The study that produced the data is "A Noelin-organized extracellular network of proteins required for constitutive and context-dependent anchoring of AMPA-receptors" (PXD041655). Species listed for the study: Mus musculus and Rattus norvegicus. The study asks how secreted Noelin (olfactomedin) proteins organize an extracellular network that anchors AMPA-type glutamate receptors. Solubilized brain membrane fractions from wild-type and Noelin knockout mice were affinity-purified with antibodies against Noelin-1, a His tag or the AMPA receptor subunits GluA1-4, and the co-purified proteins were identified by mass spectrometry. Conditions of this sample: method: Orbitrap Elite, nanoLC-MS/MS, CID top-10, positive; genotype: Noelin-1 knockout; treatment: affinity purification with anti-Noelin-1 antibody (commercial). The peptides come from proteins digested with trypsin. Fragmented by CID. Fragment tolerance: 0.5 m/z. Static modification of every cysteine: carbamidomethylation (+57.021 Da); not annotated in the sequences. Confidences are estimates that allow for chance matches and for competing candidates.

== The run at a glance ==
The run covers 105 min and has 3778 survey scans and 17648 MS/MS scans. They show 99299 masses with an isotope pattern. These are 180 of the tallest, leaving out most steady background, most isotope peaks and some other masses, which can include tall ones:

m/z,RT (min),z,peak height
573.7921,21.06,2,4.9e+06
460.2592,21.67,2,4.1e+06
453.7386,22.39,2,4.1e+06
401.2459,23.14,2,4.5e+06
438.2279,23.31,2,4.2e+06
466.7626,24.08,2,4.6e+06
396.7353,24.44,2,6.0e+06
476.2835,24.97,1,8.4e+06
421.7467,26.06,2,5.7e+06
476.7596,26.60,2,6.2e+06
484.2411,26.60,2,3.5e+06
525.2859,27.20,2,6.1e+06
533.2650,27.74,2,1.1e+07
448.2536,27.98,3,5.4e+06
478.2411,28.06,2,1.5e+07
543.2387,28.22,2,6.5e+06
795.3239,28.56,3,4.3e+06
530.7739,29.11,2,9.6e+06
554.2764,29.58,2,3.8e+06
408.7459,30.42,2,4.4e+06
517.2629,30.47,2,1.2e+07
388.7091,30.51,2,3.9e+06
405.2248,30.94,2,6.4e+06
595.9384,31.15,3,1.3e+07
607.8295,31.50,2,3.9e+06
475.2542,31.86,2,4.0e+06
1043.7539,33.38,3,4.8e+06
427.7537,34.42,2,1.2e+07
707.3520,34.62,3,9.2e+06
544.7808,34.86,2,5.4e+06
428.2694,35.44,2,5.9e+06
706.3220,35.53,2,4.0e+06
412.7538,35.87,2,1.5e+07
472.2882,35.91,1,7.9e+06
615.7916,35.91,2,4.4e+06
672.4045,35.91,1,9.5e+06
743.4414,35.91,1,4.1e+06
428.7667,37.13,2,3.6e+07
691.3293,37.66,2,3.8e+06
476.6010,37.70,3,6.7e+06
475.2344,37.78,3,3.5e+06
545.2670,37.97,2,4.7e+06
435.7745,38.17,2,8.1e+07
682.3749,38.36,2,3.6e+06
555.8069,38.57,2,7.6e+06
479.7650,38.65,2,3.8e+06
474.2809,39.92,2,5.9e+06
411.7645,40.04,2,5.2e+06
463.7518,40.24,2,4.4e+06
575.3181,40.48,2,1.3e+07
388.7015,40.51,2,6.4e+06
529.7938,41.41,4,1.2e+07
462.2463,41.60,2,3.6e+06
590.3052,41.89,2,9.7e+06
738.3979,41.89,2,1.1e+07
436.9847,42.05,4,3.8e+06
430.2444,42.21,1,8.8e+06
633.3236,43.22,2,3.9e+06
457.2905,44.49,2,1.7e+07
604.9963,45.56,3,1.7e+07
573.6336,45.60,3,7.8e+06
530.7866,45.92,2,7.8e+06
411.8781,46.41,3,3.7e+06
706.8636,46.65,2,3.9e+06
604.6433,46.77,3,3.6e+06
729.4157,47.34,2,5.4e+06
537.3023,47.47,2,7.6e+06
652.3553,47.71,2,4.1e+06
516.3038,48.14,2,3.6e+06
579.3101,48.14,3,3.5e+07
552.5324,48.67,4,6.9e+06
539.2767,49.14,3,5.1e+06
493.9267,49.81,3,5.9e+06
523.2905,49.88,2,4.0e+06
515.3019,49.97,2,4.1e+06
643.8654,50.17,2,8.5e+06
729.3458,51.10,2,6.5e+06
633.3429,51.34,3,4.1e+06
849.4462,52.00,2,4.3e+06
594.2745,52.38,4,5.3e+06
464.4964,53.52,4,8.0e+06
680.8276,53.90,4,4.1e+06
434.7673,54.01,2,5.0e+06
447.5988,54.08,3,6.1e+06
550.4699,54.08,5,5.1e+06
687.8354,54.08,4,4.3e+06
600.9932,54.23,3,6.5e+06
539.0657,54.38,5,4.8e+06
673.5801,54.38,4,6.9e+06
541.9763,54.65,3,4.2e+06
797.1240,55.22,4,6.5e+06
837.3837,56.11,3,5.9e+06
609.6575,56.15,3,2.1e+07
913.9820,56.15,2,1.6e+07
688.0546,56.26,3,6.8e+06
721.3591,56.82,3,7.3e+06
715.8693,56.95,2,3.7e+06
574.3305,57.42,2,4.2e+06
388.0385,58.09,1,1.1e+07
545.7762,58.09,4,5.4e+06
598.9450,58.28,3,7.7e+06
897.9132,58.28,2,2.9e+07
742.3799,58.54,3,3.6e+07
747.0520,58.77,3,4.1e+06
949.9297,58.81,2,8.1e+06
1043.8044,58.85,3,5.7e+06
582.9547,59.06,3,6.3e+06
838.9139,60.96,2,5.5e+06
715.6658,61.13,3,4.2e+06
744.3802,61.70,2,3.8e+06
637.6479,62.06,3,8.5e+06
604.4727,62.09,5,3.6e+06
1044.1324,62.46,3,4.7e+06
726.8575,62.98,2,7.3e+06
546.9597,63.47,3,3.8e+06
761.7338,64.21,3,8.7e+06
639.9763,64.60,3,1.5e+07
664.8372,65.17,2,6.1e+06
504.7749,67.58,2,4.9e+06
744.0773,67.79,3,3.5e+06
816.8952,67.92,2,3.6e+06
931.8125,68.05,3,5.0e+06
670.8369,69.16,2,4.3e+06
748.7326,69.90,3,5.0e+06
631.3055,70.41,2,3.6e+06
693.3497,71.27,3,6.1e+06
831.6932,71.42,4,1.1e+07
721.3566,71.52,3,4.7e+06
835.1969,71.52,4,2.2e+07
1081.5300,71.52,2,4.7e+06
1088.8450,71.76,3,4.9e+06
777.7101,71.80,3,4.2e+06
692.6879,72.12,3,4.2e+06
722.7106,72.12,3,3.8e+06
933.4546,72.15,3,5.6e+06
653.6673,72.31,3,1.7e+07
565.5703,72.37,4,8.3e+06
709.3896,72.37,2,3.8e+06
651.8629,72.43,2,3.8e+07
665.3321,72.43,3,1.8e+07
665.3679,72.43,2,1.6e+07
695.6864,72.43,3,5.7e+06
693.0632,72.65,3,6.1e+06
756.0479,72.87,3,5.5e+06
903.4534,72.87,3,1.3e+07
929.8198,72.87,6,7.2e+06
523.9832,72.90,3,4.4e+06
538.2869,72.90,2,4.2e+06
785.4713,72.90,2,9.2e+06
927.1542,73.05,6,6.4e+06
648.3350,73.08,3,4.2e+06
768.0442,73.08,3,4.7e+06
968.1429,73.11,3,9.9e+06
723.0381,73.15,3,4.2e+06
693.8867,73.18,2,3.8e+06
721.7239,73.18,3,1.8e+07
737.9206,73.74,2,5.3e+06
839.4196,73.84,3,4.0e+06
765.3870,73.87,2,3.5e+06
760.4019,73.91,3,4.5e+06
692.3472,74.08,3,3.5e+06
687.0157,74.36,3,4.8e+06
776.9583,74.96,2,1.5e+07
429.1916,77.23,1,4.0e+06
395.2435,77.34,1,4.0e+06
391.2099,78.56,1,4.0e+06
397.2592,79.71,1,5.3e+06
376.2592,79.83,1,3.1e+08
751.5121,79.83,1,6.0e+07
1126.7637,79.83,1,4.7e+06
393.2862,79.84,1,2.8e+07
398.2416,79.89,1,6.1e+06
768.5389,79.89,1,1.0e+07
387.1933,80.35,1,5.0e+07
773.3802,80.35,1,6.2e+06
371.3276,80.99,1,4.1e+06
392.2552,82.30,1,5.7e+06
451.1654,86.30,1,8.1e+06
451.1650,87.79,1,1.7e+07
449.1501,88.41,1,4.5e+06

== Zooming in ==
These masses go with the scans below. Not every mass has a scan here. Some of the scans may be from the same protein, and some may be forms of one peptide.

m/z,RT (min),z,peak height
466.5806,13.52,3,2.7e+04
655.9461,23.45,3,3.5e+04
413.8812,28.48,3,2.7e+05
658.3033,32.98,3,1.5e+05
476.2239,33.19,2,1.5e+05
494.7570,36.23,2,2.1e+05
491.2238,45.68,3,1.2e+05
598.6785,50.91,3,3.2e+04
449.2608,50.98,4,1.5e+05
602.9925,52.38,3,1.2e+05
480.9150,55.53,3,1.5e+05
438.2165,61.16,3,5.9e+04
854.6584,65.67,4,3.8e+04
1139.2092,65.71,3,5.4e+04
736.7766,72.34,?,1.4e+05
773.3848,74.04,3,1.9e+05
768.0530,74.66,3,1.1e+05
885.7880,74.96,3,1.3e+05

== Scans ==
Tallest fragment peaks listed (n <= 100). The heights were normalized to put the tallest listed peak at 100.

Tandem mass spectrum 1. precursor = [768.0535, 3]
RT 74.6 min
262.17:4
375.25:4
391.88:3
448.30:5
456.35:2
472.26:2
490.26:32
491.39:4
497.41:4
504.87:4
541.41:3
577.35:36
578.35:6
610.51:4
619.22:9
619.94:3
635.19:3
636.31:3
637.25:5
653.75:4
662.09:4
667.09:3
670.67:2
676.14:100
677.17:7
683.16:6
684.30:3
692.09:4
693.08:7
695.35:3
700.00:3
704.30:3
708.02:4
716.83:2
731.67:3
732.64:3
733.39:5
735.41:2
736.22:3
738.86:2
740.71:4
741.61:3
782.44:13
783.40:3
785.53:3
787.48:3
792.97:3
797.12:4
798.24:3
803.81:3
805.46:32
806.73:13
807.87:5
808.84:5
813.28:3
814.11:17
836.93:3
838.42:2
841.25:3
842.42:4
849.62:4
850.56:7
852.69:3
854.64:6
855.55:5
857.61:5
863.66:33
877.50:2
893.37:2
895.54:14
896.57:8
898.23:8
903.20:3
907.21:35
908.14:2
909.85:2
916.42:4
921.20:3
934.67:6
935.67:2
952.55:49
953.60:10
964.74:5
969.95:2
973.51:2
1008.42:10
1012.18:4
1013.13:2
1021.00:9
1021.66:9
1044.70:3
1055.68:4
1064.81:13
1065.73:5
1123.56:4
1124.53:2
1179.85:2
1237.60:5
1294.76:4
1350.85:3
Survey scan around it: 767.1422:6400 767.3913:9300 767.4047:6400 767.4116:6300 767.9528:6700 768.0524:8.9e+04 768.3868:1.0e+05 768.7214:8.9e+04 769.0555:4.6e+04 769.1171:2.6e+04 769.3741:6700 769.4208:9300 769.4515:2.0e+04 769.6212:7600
Likeliest peptide: HDMIGEVILDNLFEVSDLSR, 0.99
From: Synaptotagmin-10 (Syt10, Q9R0N4)
Fragment assignments: y2 at 262.17 | y3 at 375.25 | y4 at 490.26 | y5 at 577.35 | y7 at 805.46 | y8 at 952.55 | y11 at 1294.76 | b7 at 782.44 | b8 at 895.54 | b9 at 1008.42 | b10 at 1123.56 | b11 at 1237.60 | b11^2 at 619.22 | b12^2 at 676.14 | b14^2 at 814.11 | b15^2 at 863.66 | b16^2 at 907.21 | b18^2 at 1021.00 | b19^2 at 1064.81 | y4-H2O at 472.26 | y7-H2O at 787.48 | b8-H2O at 877.50 | b16-H2O^2 at 898.23 | y4 iso1 at 491.39 | y5 iso1 at 578.35 | b7 iso1 at 783.40 | b8 iso1 at 896.57 | y8 iso1 at 953.60 | b10 iso1 at 1124.53

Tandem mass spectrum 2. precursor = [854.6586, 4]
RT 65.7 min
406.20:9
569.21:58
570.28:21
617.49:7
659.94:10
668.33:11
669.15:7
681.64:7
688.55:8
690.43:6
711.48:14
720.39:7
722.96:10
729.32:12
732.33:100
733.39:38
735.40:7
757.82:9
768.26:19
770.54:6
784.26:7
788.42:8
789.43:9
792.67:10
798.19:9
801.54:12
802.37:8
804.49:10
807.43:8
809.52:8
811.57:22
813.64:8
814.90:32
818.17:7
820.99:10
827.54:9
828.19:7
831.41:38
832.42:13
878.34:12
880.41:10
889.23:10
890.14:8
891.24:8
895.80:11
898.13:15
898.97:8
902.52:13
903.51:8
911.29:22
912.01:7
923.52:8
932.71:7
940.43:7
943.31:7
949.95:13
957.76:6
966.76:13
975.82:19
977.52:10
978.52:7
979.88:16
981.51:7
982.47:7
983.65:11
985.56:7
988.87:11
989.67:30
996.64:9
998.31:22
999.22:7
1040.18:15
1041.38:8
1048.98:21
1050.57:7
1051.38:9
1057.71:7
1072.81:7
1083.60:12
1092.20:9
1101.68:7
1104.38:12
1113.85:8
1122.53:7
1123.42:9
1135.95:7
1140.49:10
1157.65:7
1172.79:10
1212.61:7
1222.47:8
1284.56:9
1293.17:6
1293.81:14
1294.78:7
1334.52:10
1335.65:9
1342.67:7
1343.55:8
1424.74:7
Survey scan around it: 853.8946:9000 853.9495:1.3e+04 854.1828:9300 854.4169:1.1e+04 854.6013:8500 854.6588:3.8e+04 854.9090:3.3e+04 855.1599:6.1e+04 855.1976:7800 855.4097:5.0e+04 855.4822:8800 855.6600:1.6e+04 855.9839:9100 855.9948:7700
Likeliest peptide: ATLTVDKPSSTAYMQLSSLTSEDSAVYYCAR, 0.99
From: Ig heavy chain V region 1-72 (Ighv1-72, P06328) (or a close relative)
Fragment assignments: y3 at 406.20 | y4 at 569.21 | y5 at 732.33 | y6 at 831.41 | y7 at 902.52 | y9 at 1104.38 | y14^2 at 811.57 | y17^2 at 975.82 | y19^2 at 1122.53 | b7 at 729.32 | b11 at 1101.68 | b12 at 1172.79 | b13^2 at 668.33 | b15^2 at 798.19 | b17^2 at 898.13 | b19^2 at 998.31 | b20^2 at 1048.98 | b21^2 at 1092.20 | b25^2 at 1293.17 | b26^2 at 1342.67 | b8-NH3 at 809.52 | b7-H2O or y12^2 at 711.48 | y4 iso1 at 570.28 | y5 iso1 at 733.39 | y6 iso1 at 832.42 | y7 iso1 at 903.51

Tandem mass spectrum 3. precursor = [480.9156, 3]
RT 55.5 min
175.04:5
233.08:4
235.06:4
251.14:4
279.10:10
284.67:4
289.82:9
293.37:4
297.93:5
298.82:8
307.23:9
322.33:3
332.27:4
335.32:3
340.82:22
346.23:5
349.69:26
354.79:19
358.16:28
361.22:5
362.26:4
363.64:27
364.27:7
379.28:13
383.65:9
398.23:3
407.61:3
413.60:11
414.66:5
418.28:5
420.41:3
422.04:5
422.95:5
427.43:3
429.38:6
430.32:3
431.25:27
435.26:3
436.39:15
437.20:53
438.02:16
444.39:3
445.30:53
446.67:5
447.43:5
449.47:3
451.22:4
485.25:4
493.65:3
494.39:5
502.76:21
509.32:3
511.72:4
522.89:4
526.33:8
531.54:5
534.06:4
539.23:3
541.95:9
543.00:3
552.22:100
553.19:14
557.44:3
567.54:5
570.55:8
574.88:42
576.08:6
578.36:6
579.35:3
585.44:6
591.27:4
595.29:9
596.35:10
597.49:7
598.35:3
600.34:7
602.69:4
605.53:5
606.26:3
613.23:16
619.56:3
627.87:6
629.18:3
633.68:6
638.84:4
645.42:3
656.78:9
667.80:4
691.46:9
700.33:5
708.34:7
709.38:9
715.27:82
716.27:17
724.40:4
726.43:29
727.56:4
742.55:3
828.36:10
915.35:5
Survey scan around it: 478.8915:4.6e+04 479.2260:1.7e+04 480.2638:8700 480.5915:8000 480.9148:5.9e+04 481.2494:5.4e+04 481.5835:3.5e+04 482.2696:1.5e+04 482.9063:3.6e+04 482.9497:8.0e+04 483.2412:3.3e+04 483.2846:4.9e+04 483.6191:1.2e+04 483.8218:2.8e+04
Likeliest peptide: KLHFSIYDFDR, 0.99
From: Synaptotagmin-10 (Syt10, Q9R0N4)
Fragment assignments: y1 at 175.04 | y3 at 437.20 | y4 at 552.22 | y5 at 715.27 | y5^2 at 358.16 | y6 at 828.36 | y7 at 915.35 | y10^2 at 656.78 | b3 at 379.28 | b4 at 526.33 | b5 at 613.23 | b5^2 at 307.23 | b6 at 726.43 | b6^2 at 363.64 | b7^2 at 445.30 | b8^2 at 502.76 | b3-H2O at 361.22 | b5-H2O at 595.29 | b6-NH3 at 709.38 | b6-H2O^2 at 354.79 | b7-H2O^2 at 436.39 | y3 iso1 at 438.02 | y4 iso1 at 553.19 | y5 iso1 at 716.27 | b6 iso1 at 727.56

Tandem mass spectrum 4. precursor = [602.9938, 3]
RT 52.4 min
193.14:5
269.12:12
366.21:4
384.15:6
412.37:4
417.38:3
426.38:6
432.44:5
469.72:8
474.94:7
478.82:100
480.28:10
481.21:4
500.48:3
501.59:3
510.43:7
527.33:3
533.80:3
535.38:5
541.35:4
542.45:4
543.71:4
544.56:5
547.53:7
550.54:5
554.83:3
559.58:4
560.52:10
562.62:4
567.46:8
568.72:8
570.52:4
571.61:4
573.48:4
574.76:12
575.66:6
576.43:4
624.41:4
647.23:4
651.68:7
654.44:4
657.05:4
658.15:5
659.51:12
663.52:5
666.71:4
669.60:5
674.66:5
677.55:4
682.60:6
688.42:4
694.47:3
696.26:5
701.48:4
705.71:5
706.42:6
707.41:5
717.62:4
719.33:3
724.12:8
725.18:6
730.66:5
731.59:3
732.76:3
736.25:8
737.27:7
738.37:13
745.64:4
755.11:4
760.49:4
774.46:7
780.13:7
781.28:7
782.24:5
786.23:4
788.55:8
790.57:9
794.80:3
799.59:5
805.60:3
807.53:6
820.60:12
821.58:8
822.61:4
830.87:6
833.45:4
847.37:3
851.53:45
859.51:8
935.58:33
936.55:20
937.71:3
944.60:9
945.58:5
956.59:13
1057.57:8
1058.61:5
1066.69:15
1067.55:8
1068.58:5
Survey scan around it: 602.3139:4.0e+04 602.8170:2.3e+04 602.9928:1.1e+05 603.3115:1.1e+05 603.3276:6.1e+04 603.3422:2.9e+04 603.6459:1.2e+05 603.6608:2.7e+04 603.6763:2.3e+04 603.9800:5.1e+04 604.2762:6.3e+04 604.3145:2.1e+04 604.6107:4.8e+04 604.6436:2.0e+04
Likeliest peptide: ISHTSPDIPAEVQTALK, 0.99
From: Synaptotagmin-10 (Syt10, Q9R0N4)
Fragment assignments: y4 at 432.44 | y5 at 560.52 | y6 at 659.51 | y7 at 788.55 | y8 at 859.51 | y9 at 956.59 | y9^2 at 478.82 | b7 at 738.37 | b8 at 851.53 | b11^2 at 574.76

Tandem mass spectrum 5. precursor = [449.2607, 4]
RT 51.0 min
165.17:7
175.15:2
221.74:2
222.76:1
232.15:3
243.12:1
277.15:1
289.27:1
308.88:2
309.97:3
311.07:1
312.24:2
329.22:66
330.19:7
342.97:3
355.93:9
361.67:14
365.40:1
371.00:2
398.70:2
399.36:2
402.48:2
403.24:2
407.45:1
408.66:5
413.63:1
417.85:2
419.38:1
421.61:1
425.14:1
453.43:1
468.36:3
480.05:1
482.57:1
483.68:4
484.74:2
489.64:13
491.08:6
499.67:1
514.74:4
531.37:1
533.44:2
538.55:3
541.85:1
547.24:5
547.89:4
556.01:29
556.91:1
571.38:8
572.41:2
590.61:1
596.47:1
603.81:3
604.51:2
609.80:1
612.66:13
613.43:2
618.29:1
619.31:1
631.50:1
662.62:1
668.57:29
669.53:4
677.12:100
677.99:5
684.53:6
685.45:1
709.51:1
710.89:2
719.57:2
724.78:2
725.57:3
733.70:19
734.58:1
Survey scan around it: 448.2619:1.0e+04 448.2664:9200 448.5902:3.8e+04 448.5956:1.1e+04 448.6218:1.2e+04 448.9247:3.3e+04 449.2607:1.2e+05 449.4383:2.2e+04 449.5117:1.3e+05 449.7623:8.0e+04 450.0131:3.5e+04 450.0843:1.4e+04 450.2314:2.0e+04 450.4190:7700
Likeliest peptide: KPITHWHPLLELPGR, 0.99
From: Synaptotagmin-10 (Syt10, Q9R0N4)
Fragment assignments: y1 at 175.15 | y2 at 232.15 | y3 at 329.22 | y5 at 571.38 | y6 at 684.53 | y7^2 at 399.36 | b9^2 at 556.01 | b10^2 at 612.66 | b11^2 at 677.12 | b12^2 at 733.70 | b12^3 at 489.64 | y5 iso1 at 572.41 | y6 iso1 at 685.45

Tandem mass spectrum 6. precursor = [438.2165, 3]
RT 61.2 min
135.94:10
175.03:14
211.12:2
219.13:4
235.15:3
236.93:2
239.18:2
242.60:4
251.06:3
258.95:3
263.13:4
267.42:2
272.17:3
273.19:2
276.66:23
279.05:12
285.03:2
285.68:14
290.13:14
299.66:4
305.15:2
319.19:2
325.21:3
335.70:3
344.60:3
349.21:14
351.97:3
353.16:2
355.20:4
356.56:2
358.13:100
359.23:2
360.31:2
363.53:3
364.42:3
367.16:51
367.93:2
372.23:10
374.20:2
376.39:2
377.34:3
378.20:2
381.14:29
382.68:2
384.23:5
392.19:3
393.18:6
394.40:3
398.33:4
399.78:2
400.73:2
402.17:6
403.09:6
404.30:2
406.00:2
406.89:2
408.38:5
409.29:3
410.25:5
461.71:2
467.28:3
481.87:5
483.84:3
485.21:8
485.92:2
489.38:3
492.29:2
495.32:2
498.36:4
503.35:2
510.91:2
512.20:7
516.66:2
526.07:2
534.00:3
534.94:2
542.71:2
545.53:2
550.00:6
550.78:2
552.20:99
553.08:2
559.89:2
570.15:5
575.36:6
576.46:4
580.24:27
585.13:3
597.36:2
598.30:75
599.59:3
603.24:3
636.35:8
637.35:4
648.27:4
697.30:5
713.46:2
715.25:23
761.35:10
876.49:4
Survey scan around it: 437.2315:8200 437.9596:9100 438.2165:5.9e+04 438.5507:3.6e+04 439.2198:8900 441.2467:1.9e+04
Compared with scan 3, this peptide measures about 128.10 Da lighter. Recurring here: scan 3's y1, y4, y5 and y5^2. Shifted by that mass, divided by the ion's charge: scan 3's b3 to 251.06 (b2 here), b5 to 485.21 (b4 here), b6 to 598.30 (b5 here), b6^2 to 299.66 (b5^2 here), b7^2 to 381.14 (b6^2 here).
Likeliest peptide: LHFSIYDFDR, 0.99
From: Synaptotagmin-10 (Syt10, Q9R0N4)
Fragment assignments: y1 at 175.03 | y2 at 290.13 | y4 at 552.20 | y4^2 at 276.66 | y5 at 715.25 | y5^2 at 358.13 | b2 at 251.06 | b4 at 485.21 | b5 at 598.30 | b5^2 at 299.66 | b6 at 761.35 | b6^2 at 381.14 | b8^2 at 512.20 | y5-H2O^2 at 349.21 | b5-H2O at 580.24 | b6-H2O^2 at 372.23 | Imm-Y at 135.94 | y4 iso1 at 553.08

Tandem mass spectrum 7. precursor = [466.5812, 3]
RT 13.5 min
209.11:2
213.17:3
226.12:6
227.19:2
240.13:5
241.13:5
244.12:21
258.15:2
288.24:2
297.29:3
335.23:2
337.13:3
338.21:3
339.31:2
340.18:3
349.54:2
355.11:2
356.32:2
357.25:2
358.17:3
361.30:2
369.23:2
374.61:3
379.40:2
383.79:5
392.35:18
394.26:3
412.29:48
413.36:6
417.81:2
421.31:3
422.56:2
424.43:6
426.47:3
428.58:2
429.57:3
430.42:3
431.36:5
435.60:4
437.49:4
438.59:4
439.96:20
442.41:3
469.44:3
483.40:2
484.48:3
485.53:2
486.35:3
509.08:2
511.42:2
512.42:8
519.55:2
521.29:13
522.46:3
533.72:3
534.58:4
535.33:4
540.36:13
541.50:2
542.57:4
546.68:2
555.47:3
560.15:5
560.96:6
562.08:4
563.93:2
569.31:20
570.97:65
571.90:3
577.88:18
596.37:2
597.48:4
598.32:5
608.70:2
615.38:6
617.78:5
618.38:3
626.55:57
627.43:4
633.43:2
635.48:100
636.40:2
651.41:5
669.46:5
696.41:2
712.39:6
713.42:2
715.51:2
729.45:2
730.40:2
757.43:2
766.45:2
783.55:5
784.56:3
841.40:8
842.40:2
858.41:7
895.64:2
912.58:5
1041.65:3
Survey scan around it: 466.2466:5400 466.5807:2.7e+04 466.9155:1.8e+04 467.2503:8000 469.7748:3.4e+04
Likeliest peptide: KEVEENEKPAPK, 0.99
From: Synaptotagmin-10 (Syt10, Q9R0N4)
Fragment assignments: y2 at 244.12 | y4 at 412.29 | y5 at 540.36 | y6 at 669.46 | y6^2 at 335.23 | y7 at 783.55 | y7^2 at 392.35 | y8 at 912.58 | y9 at 1041.65 | y9^2 at 521.29 | y10^2 at 570.97 | y11^2 at 635.48 | b2 at 258.15 | b4 at 486.35 | b5 at 615.38 | b6 at 729.45 | b7 at 858.41 | b10^2 at 577.88 | b11^2 at 626.55 | y9-H2O^2 at 512.42 | b2-H2O at 240.13 | b5-NH3 at 598.32 | y4 iso1 at 413.36 | y5 iso1 at 541.50 | y7 iso1 at 784.56

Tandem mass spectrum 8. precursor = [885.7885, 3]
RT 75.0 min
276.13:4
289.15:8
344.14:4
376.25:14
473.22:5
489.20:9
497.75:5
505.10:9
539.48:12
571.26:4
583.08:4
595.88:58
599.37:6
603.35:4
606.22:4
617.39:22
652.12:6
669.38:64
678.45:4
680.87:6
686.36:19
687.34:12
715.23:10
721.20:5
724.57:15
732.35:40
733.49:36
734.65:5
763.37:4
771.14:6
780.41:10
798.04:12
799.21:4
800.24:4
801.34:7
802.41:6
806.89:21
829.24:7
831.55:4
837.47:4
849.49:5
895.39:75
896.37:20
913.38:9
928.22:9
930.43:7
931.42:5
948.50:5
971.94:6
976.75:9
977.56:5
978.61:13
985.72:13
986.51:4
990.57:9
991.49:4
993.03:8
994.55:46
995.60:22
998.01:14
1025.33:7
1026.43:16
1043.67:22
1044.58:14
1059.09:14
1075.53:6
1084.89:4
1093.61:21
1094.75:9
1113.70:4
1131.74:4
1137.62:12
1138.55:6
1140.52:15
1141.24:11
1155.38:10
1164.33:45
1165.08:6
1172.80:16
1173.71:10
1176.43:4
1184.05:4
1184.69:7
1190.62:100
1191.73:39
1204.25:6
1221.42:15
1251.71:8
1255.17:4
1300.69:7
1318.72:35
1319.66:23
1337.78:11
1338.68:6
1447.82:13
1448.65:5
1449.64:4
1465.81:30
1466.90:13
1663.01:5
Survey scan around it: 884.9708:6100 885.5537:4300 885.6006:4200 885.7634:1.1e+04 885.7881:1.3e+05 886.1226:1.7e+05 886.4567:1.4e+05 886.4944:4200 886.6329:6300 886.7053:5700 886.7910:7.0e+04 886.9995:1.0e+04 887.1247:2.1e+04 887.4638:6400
Likeliest peptide: TLNPLFDELFQFPVVYDQLSNR, 0.99
From: Synaptotagmin-10 (Syt10, Q9R0N4)
Fragment assignments: y2 at 289.15 | y3 at 376.25 | y4 at 489.20 | y5 at 617.39 | y6 at 732.35 | y7 at 895.39 | y8 at 994.55 | y8^2 at 497.75 | y9 at 1093.61 | y11 at 1337.78 | y11^2 at 669.38 | y13^2 at 806.89 | y15^2 at 928.22 | y16^2 at 985.72 | y17^2 at 1059.09 | y19^2 at 1164.33 | y20^2 at 1221.42 | b5 at 539.48 | b6 at 686.36 | b7 at 801.34 | b8 at 930.43 | b9 at 1043.67 | b11 at 1318.72 | b14^2 at 831.55 | b19^2 at 1140.52 | b20^2 at 1184.05 | y5-H2O at 599.37 | y13-H2O^2 at 798.04 | y16-H2O^2 at 976.75 | b8-NH3 at 913.38 | b11-H2O at 1300.69 | b19-H2O^2 at 1131.74 | y10^2 or b10^2 at 595.88 | b12-H2O^2 or y12-H2O^2 at 724.57 | y10 or b10 at 1190.62 | b12-H2O or y12-H2O at 1447.82 | y12 or b12 at 1465.81 | y7 iso1 at 896.37 | b8 iso1 at 931.42 | y8 iso1 at 995.60 | b9 iso1 at 1044.58 | y9 iso1 at 1094.75 | b11 iso1 at 1319.66 | y11 iso1 at 1338.68

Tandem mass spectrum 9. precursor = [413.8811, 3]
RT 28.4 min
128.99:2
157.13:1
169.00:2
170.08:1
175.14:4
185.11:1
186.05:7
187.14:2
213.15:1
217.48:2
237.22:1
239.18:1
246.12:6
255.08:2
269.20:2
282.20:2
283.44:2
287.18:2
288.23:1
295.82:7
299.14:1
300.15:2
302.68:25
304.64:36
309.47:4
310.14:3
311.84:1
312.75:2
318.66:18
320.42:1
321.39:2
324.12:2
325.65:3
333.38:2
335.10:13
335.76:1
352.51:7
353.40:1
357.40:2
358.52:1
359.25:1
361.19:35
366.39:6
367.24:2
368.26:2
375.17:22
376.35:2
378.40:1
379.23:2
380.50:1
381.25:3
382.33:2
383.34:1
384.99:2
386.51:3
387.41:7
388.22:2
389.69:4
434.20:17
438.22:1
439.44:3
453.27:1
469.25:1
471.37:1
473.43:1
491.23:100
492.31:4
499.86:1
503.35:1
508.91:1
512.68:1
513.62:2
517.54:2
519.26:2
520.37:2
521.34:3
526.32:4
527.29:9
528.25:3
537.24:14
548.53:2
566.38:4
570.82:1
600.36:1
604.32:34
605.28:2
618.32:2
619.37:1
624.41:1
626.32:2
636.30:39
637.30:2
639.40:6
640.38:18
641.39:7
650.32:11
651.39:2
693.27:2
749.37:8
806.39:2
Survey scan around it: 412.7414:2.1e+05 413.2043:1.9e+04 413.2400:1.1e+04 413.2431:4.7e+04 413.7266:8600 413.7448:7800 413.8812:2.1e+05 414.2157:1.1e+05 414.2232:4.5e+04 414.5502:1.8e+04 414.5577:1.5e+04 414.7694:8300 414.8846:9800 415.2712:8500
Likeliest peptide: VGHNEVIGVCR, 0.99
From: Synaptotagmin-10 (Syt10, Q9R0N4)
Fragment assignments: y1 at 175.14 | y2 at 335.10 | y3 at 434.20 | y4 at 491.23 | y4^2 at 246.12 | y5 at 604.32 | y5^2 at 302.68 | b5 at 537.24 | b6 at 636.30 | b6^2 at 318.66 | b7 at 749.37 | b7^2 at 375.17 | a2 at 128.99 | y4 iso1 at 492.31 | y5 iso1 at 605.28 | b6 iso1 at 637.30

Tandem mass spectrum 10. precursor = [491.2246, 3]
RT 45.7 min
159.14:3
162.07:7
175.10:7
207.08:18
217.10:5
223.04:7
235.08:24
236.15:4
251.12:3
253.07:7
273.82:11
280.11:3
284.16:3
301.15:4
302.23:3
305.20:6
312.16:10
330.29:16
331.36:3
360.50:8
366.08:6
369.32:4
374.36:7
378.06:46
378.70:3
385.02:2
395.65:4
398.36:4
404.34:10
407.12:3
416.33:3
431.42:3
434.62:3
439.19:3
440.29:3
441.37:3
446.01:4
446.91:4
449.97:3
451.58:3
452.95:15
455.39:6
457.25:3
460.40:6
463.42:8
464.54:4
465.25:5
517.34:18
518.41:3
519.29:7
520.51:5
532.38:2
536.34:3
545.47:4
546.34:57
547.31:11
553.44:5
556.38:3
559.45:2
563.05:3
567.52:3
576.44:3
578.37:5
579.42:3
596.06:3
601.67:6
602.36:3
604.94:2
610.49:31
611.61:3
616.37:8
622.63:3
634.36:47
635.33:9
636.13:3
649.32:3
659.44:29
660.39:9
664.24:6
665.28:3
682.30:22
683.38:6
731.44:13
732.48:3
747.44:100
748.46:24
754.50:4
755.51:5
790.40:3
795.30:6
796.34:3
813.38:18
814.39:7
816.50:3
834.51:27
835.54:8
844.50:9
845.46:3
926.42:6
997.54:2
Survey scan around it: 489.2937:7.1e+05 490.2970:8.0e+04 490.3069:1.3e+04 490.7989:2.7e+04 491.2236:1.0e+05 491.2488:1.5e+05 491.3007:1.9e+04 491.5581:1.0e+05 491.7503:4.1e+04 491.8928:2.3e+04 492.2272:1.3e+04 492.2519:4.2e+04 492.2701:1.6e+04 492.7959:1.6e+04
Likeliest peptide: DHWNEMLAYHR, 0.99
From: Synaptotagmin-10 (Syt10, Q9R0N4)
Fragment assignments: y1 at 175.10 | y2 at 312.16 | y4 at 546.34 | y4^2 at 273.82 | y5 at 659.44 | y5^2 at 330.29 | y6 at 790.40 | y8^2 at 517.34 | y9^2 at 610.49 | y10^3 at 452.95 | b2 at 253.07 | b3 at 439.19 | b5 at 682.30 | b6 at 813.38 | b7 at 926.42 | b8 at 997.54 | b2-H2O at 235.08 | Imm-W at 159.14 | y4 iso1 at 547.31 | y5 iso1 at 660.39 | b5 iso1 at 683.38 | b6 iso1 at 814.39

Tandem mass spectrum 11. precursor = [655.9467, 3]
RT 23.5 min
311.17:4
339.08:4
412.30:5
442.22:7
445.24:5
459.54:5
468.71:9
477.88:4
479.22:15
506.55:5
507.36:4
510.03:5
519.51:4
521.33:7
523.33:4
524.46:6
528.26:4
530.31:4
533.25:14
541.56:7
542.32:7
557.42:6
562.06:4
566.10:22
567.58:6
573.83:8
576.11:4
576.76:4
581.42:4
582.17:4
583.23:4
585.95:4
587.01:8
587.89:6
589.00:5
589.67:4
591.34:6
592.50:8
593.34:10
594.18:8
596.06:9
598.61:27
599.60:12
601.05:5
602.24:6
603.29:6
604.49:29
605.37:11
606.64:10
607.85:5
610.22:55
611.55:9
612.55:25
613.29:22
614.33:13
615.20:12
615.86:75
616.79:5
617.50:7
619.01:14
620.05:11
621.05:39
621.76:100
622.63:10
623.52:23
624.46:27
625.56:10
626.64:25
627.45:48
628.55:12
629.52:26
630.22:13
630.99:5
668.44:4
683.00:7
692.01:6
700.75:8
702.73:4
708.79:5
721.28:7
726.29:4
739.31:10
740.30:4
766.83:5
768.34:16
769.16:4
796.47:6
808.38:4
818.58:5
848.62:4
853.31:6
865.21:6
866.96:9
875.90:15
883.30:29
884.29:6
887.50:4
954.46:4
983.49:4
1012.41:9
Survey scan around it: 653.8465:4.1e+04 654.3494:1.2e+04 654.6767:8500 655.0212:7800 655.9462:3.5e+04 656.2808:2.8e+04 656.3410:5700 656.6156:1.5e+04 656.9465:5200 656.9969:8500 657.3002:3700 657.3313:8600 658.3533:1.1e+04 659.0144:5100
Likeliest peptide: SQSLHSVGGTEDDSSCGSR, 0.99
From: Neuronal tyrosine-phosphorylated phosphoinositide-3-kinase adapter 2 (Nyap2, Q8BM65)
Fragment assignments: y4 at 479.22 | y5 at 566.10 | y7 at 768.34 | y8 at 883.30 | y9 at 1012.41 | y17^2 at 875.90 | b7 at 739.31 | b8 at 796.47 | b10 at 954.46 | b14^2 at 700.75 | b11-H2O^2 at 533.25 | b7 iso1 at 740.30 | y7 iso1 at 769.16 | y8 iso1 at 884.29

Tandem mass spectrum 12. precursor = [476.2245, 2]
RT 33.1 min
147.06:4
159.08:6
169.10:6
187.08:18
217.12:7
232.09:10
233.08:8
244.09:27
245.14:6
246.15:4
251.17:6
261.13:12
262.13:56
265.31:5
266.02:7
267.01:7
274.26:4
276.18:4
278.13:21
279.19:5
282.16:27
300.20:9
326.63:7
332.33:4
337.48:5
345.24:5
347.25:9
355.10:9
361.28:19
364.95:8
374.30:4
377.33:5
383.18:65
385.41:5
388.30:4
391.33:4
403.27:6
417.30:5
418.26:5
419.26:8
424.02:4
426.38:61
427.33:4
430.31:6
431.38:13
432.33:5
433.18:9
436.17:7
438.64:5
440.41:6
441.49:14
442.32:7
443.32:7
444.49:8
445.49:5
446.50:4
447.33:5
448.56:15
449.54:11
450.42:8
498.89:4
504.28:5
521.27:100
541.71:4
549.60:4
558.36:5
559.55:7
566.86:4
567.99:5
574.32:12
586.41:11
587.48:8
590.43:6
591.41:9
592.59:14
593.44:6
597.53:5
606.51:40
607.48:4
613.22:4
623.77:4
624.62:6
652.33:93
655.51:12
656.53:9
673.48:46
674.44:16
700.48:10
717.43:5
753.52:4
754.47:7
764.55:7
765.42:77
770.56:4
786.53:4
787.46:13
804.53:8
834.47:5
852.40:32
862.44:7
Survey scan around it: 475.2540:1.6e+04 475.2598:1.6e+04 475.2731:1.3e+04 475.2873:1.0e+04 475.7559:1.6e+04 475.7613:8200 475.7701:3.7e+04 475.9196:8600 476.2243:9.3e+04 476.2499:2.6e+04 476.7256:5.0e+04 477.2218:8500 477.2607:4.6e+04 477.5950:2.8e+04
Likeliest peptide: VSLMCEGR, 0.99
From: Synaptotagmin-10 (Syt10, Q9R0N4)
Fragment assignments: y2 at 232.09 | y3 at 361.28 | y4 at 521.27 | y4^2 at 261.13 | y5 at 652.33 | y6 at 765.42 | y6^2 at 383.18 | y7 at 852.40 | b2 at 187.08 | b3 at 300.20 | b4 at 431.38 | b5 at 591.41 | y4-NH3 at 504.28 | y7-H2O at 834.47 | b2-H2O at 169.10 | b3-H2O at 282.16 | a2 at 159.08 | b4 iso1 at 432.33

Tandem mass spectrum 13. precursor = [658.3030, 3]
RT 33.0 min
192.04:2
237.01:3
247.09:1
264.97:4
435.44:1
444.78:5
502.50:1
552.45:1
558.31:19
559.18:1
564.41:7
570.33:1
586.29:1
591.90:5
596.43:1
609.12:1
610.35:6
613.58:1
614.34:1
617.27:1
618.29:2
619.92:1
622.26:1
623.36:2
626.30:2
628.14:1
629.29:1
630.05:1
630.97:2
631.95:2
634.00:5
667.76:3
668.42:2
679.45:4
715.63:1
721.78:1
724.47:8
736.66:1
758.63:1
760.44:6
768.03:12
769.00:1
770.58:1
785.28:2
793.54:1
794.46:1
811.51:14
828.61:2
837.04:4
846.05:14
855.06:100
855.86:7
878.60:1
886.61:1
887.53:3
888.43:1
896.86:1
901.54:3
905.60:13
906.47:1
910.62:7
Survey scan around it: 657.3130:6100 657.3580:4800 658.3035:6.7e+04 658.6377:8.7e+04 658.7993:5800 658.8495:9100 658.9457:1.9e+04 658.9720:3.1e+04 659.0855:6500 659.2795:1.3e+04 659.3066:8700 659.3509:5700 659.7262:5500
Likeliest peptide: YTSSSLDSEDCRVPTQK, 0.99
From: Teneurin-2 (Tenm2, Q9WTS5)
Fragment assignments: y7^2 at 444.78 | y10^2 at 610.35 | y11^2 at 667.76 | y12^2 at 724.47 | y13^2 at 768.03 | y14^2 at 811.51 | y15^2 at 855.06 | y16^2 at 905.60 | b2 at 264.97 | y15-H2O^2 at 846.05

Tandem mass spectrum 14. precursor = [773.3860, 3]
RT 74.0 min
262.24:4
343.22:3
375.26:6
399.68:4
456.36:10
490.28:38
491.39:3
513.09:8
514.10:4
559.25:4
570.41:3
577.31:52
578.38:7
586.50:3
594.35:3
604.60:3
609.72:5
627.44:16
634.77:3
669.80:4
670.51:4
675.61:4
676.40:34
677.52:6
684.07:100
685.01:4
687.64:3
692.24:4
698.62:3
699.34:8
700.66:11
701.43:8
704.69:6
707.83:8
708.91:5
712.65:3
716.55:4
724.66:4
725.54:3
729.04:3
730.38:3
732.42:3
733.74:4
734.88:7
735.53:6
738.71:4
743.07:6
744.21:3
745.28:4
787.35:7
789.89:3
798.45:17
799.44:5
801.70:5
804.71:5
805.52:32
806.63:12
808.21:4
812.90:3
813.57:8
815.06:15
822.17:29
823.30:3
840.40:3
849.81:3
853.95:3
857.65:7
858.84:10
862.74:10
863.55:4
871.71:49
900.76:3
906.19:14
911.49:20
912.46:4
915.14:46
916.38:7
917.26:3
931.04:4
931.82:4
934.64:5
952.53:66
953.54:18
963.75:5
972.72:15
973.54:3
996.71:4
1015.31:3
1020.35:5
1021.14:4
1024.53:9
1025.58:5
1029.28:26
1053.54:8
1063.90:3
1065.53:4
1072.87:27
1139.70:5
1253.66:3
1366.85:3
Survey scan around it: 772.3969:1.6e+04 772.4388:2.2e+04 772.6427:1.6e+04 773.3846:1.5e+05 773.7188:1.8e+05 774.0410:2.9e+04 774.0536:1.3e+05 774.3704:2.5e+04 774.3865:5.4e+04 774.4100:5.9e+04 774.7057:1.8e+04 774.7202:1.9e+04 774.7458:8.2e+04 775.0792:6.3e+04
Against scan 1, the neutral mass is about 16.00 Da heavier. Recurring here: that scan's y2, y3, y4, y5, y7 and y8. Moved by the same mass: that scan's b7 to 798.45, b8 to 911.49, b9 to 1024.53, b10 to 1139.70, b11 to 1253.66.
Likeliest peptide: HDM[Oxidation]IGEVILDNLFEVSDLSR, 0.98
From: Synaptotagmin-10 (Syt10, Q9R0N4)
Fragment assignments: y2 at 262.24 | y3 at 375.26 | y4 at 490.28 | y5 at 577.31 | y6 at 676.40 | y7 at 805.52 | y8 at 952.53 | y9 at 1065.53 | b6 at 699.34 | b7 at 798.45 | b8 at 911.49 | b8^2 at 456.36 | b9 at 1024.53 | b10 at 1139.70 | b11 at 1253.66 | b11^2 at 627.44 | b12 at 1366.85 | b12^2 at 684.07 | b14^2 at 822.17 | b15^2 at 871.71 | b16^2 at 915.14 | b17^2 at 972.72 | b18^2 at 1029.28 | b19^2 at 1072.87 | b15-H2O^2 at 862.74 | b16-H2O^2 at 906.19 | y4 iso1 at 491.39 | y5 iso1 at 578.38 | y6 iso1 at 677.52 | b7 iso1 at 799.44 | y7 iso1 at 806.63 | b8 iso1 at 912.46 | y8 iso1 at 953.54 | b9 iso1 at 1025.58

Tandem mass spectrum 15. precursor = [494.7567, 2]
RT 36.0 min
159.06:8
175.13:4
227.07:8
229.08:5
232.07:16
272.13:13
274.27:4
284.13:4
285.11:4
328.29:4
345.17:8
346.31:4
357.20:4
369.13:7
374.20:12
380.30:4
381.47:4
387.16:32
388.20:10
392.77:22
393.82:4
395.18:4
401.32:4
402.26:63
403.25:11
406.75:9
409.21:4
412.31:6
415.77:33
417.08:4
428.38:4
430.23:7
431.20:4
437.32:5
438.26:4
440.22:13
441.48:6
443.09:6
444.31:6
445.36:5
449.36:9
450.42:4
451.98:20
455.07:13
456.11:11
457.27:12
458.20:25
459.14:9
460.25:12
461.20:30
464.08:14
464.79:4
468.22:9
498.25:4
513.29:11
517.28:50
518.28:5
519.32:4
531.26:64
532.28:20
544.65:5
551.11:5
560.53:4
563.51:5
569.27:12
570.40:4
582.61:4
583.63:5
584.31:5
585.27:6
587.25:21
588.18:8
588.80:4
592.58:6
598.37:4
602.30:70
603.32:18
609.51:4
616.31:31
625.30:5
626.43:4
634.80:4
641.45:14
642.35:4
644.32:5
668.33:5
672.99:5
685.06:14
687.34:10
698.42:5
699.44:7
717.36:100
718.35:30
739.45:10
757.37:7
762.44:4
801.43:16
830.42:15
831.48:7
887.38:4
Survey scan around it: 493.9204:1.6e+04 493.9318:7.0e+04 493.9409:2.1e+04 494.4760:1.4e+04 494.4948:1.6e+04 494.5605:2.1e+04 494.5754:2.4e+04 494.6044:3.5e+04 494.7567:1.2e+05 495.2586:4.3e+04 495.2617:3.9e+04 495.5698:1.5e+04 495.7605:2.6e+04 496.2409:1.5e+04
Likeliest peptide: TGLDAEGLGR, 0.99
From: Synaptotagmin-10 (Syt10, Q9R0N4)
Fragment assignments: y1 at 175.13 | y2 at 232.07 | y3 at 345.17 | y4 at 402.26 | y5 at 531.26 | y6 at 602.30 | y7 at 717.36 | y8 at 830.42 | y8^2 at 415.77 | y9 at 887.38 | b2 at 159.06 | b3 at 272.13 | b4 at 387.16 | b5 at 458.20 | b6 at 587.25 | b7 at 644.32 | b8 at 757.37 | y5-H2O at 513.29 | y6-H2O at 584.31 | y6-NH3 at 585.27 | b4-H2O at 369.13 | b5-H2O at 440.22 | b6-H2O at 569.27 | b4 iso1 at 388.20 | y4 iso1 at 403.25 | b5 iso1 at 459.14 | y5 iso1 at 532.28 | b6-H2O iso1 at 570.40 | b6 iso1 at 588.18 | y6 iso1 at 603.32 | y7 iso1 at 718.35 | y8 iso1 at 831.48

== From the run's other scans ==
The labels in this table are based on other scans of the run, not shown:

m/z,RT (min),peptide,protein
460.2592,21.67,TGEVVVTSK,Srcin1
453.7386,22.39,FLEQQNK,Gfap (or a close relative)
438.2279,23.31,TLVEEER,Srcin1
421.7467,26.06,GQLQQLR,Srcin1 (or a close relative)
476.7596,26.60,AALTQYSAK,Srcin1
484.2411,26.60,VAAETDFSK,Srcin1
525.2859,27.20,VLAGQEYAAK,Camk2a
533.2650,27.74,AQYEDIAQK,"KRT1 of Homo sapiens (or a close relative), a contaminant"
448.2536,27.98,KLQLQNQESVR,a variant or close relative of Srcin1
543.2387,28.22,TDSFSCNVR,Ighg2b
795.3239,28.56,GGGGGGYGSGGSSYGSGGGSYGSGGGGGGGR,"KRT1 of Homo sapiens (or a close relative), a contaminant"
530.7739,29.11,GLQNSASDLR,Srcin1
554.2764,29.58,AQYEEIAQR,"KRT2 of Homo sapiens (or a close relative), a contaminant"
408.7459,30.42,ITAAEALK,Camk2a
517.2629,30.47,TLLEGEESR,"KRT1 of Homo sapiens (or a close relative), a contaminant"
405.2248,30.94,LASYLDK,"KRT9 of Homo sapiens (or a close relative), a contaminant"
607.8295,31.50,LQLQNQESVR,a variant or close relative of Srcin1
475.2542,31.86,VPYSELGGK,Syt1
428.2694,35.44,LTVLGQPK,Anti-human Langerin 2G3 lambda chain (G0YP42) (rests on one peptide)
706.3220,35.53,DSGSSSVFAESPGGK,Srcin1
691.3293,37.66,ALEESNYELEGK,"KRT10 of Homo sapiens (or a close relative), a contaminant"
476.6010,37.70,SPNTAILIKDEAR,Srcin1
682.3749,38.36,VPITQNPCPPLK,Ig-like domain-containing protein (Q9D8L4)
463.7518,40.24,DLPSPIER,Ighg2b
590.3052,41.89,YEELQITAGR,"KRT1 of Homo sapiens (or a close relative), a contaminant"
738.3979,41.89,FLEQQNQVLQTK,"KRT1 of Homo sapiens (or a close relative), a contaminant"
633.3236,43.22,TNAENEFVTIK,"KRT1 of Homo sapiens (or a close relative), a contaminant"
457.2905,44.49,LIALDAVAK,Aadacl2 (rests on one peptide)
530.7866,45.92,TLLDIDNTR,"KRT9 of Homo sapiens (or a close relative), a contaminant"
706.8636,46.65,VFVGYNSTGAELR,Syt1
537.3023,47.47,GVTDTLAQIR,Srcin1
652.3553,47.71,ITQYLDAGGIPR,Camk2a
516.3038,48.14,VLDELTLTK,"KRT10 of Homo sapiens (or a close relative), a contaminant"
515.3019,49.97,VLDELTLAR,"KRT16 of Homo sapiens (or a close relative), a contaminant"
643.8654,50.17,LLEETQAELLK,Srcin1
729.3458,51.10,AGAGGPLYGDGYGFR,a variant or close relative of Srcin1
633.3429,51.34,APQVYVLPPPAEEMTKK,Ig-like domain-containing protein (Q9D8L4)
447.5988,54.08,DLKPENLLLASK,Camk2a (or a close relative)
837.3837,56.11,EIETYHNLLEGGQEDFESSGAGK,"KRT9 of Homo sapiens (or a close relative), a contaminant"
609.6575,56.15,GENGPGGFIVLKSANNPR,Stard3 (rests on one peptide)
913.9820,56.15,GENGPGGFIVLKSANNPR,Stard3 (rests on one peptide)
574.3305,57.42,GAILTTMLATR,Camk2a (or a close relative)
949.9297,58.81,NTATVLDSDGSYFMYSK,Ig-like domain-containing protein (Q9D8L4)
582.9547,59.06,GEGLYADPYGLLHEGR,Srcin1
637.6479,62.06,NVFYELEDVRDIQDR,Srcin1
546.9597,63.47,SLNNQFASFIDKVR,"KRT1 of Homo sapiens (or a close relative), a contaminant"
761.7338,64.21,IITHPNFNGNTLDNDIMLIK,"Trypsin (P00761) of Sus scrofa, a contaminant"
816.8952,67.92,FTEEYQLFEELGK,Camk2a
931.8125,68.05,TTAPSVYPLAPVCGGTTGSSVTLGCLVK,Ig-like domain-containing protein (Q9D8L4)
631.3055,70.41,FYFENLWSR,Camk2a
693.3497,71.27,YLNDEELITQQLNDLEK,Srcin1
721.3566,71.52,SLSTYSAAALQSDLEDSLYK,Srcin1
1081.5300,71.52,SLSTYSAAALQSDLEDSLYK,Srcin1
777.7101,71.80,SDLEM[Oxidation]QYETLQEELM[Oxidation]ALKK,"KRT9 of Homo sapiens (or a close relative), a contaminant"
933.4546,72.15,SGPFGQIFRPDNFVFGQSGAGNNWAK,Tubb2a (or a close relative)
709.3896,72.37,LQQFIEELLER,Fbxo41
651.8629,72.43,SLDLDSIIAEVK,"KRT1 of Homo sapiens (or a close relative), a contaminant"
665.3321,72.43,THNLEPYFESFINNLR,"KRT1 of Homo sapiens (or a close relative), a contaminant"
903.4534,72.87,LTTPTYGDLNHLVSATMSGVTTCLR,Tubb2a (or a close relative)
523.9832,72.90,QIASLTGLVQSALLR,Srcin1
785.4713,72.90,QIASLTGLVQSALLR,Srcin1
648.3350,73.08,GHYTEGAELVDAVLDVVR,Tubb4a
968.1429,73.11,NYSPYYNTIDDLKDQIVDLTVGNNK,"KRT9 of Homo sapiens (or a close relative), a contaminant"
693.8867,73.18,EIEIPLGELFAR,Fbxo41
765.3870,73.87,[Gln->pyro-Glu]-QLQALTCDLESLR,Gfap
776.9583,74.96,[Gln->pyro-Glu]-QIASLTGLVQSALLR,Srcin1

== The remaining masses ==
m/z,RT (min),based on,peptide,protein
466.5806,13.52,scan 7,KEVEENEKPAPK,Syt10
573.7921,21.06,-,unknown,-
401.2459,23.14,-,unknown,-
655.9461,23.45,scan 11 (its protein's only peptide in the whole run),SQSLHSVGGTEDDSSCGSR,Nyap2 (rests on one peptide)
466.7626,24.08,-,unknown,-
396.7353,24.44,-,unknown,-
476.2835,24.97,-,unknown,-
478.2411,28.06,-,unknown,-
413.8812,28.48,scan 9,VGHNEVIGVCR,Syt10
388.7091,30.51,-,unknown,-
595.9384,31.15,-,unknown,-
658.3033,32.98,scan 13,YTSSSLDSEDCRVPTQK,Tenm2
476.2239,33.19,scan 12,VSLMCEGR,Syt10
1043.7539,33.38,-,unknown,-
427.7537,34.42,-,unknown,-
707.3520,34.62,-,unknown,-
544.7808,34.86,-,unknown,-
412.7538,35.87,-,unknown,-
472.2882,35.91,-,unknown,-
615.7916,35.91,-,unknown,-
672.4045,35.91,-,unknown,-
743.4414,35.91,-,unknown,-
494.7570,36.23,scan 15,TGLDAEGLGR,Syt10
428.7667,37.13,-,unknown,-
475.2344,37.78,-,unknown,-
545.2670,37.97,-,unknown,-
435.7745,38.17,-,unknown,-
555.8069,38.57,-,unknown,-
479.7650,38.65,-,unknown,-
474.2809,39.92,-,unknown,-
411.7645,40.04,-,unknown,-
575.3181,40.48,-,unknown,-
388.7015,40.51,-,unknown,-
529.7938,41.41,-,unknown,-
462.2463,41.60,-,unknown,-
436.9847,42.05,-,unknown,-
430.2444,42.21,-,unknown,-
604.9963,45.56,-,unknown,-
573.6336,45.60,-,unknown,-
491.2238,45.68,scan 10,DHWNEMLAYHR,Syt10
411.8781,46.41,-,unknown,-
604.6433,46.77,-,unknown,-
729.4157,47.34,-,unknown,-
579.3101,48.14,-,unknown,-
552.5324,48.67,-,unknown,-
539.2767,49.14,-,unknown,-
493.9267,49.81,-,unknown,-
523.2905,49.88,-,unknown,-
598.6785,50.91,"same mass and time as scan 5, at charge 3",KPITHWHPLLELPGR,Syt10
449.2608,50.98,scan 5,KPITHWHPLLELPGR,Syt10
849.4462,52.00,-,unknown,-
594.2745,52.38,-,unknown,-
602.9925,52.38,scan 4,ISHTSPDIPAEVQTALK,Syt10
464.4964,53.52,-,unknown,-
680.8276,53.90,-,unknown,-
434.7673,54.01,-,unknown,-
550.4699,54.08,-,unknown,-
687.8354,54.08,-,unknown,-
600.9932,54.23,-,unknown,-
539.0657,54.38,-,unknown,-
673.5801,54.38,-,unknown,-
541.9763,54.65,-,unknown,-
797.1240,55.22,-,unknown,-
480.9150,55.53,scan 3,KLHFSIYDFDR,Syt10
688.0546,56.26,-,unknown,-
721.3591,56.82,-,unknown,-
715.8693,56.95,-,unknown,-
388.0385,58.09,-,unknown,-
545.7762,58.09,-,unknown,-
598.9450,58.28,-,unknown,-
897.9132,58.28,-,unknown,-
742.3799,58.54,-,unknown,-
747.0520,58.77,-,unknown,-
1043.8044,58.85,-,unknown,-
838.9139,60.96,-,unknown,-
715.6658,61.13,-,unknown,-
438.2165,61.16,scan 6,LHFSIYDFDR,Syt10
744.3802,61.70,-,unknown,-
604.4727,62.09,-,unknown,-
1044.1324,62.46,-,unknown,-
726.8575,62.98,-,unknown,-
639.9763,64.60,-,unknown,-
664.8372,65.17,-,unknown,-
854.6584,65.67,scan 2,ATLTVDKPSSTAYMQLSSLTSEDSAVYYCAR,Ighv1-72 (or a close relative)
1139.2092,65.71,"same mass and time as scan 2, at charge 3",ATLTVDKPSSTAYMQLSSLTSEDSAVYYCAR,Ighv1-72 (or a close relative)
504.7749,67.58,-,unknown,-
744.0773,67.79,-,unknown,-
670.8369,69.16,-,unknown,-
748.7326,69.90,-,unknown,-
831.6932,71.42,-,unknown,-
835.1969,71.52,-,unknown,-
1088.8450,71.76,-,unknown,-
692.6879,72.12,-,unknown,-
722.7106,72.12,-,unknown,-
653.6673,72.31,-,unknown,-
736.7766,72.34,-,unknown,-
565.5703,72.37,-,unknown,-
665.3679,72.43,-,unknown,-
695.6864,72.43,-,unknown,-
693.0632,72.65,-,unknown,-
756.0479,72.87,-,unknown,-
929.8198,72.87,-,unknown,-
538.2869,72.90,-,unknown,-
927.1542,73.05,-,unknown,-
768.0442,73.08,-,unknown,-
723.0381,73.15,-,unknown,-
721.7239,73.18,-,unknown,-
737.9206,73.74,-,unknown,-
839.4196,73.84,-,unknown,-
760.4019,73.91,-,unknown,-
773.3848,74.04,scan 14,HDM[Oxidation]IGEVILDNLFEVSDLSR,Syt10
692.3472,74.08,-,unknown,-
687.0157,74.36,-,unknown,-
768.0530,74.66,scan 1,HDMIGEVILDNLFEVSDLSR,Syt10
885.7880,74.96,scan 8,TLNPLFDELFQFPVVYDQLSNR,Syt10
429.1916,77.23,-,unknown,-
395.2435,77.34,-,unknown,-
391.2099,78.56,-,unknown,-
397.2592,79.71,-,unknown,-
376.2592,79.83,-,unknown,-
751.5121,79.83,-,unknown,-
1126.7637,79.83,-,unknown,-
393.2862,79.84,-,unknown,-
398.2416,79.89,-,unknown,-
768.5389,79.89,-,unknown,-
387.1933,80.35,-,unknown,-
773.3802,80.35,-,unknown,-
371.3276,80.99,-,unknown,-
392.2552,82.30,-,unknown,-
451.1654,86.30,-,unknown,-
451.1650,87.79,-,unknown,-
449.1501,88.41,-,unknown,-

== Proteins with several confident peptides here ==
- Scans 1, 3, 4, 5, 6, 7, 8, 9, 10, 12, 14 and 15: 11 peptides of Synaptotagmin-10 (Syt10, Q9R0N4). These scans cover residues 114-125, 133-149, 291-323, 327-346, 405-412 and 458-504 of its 523 residues.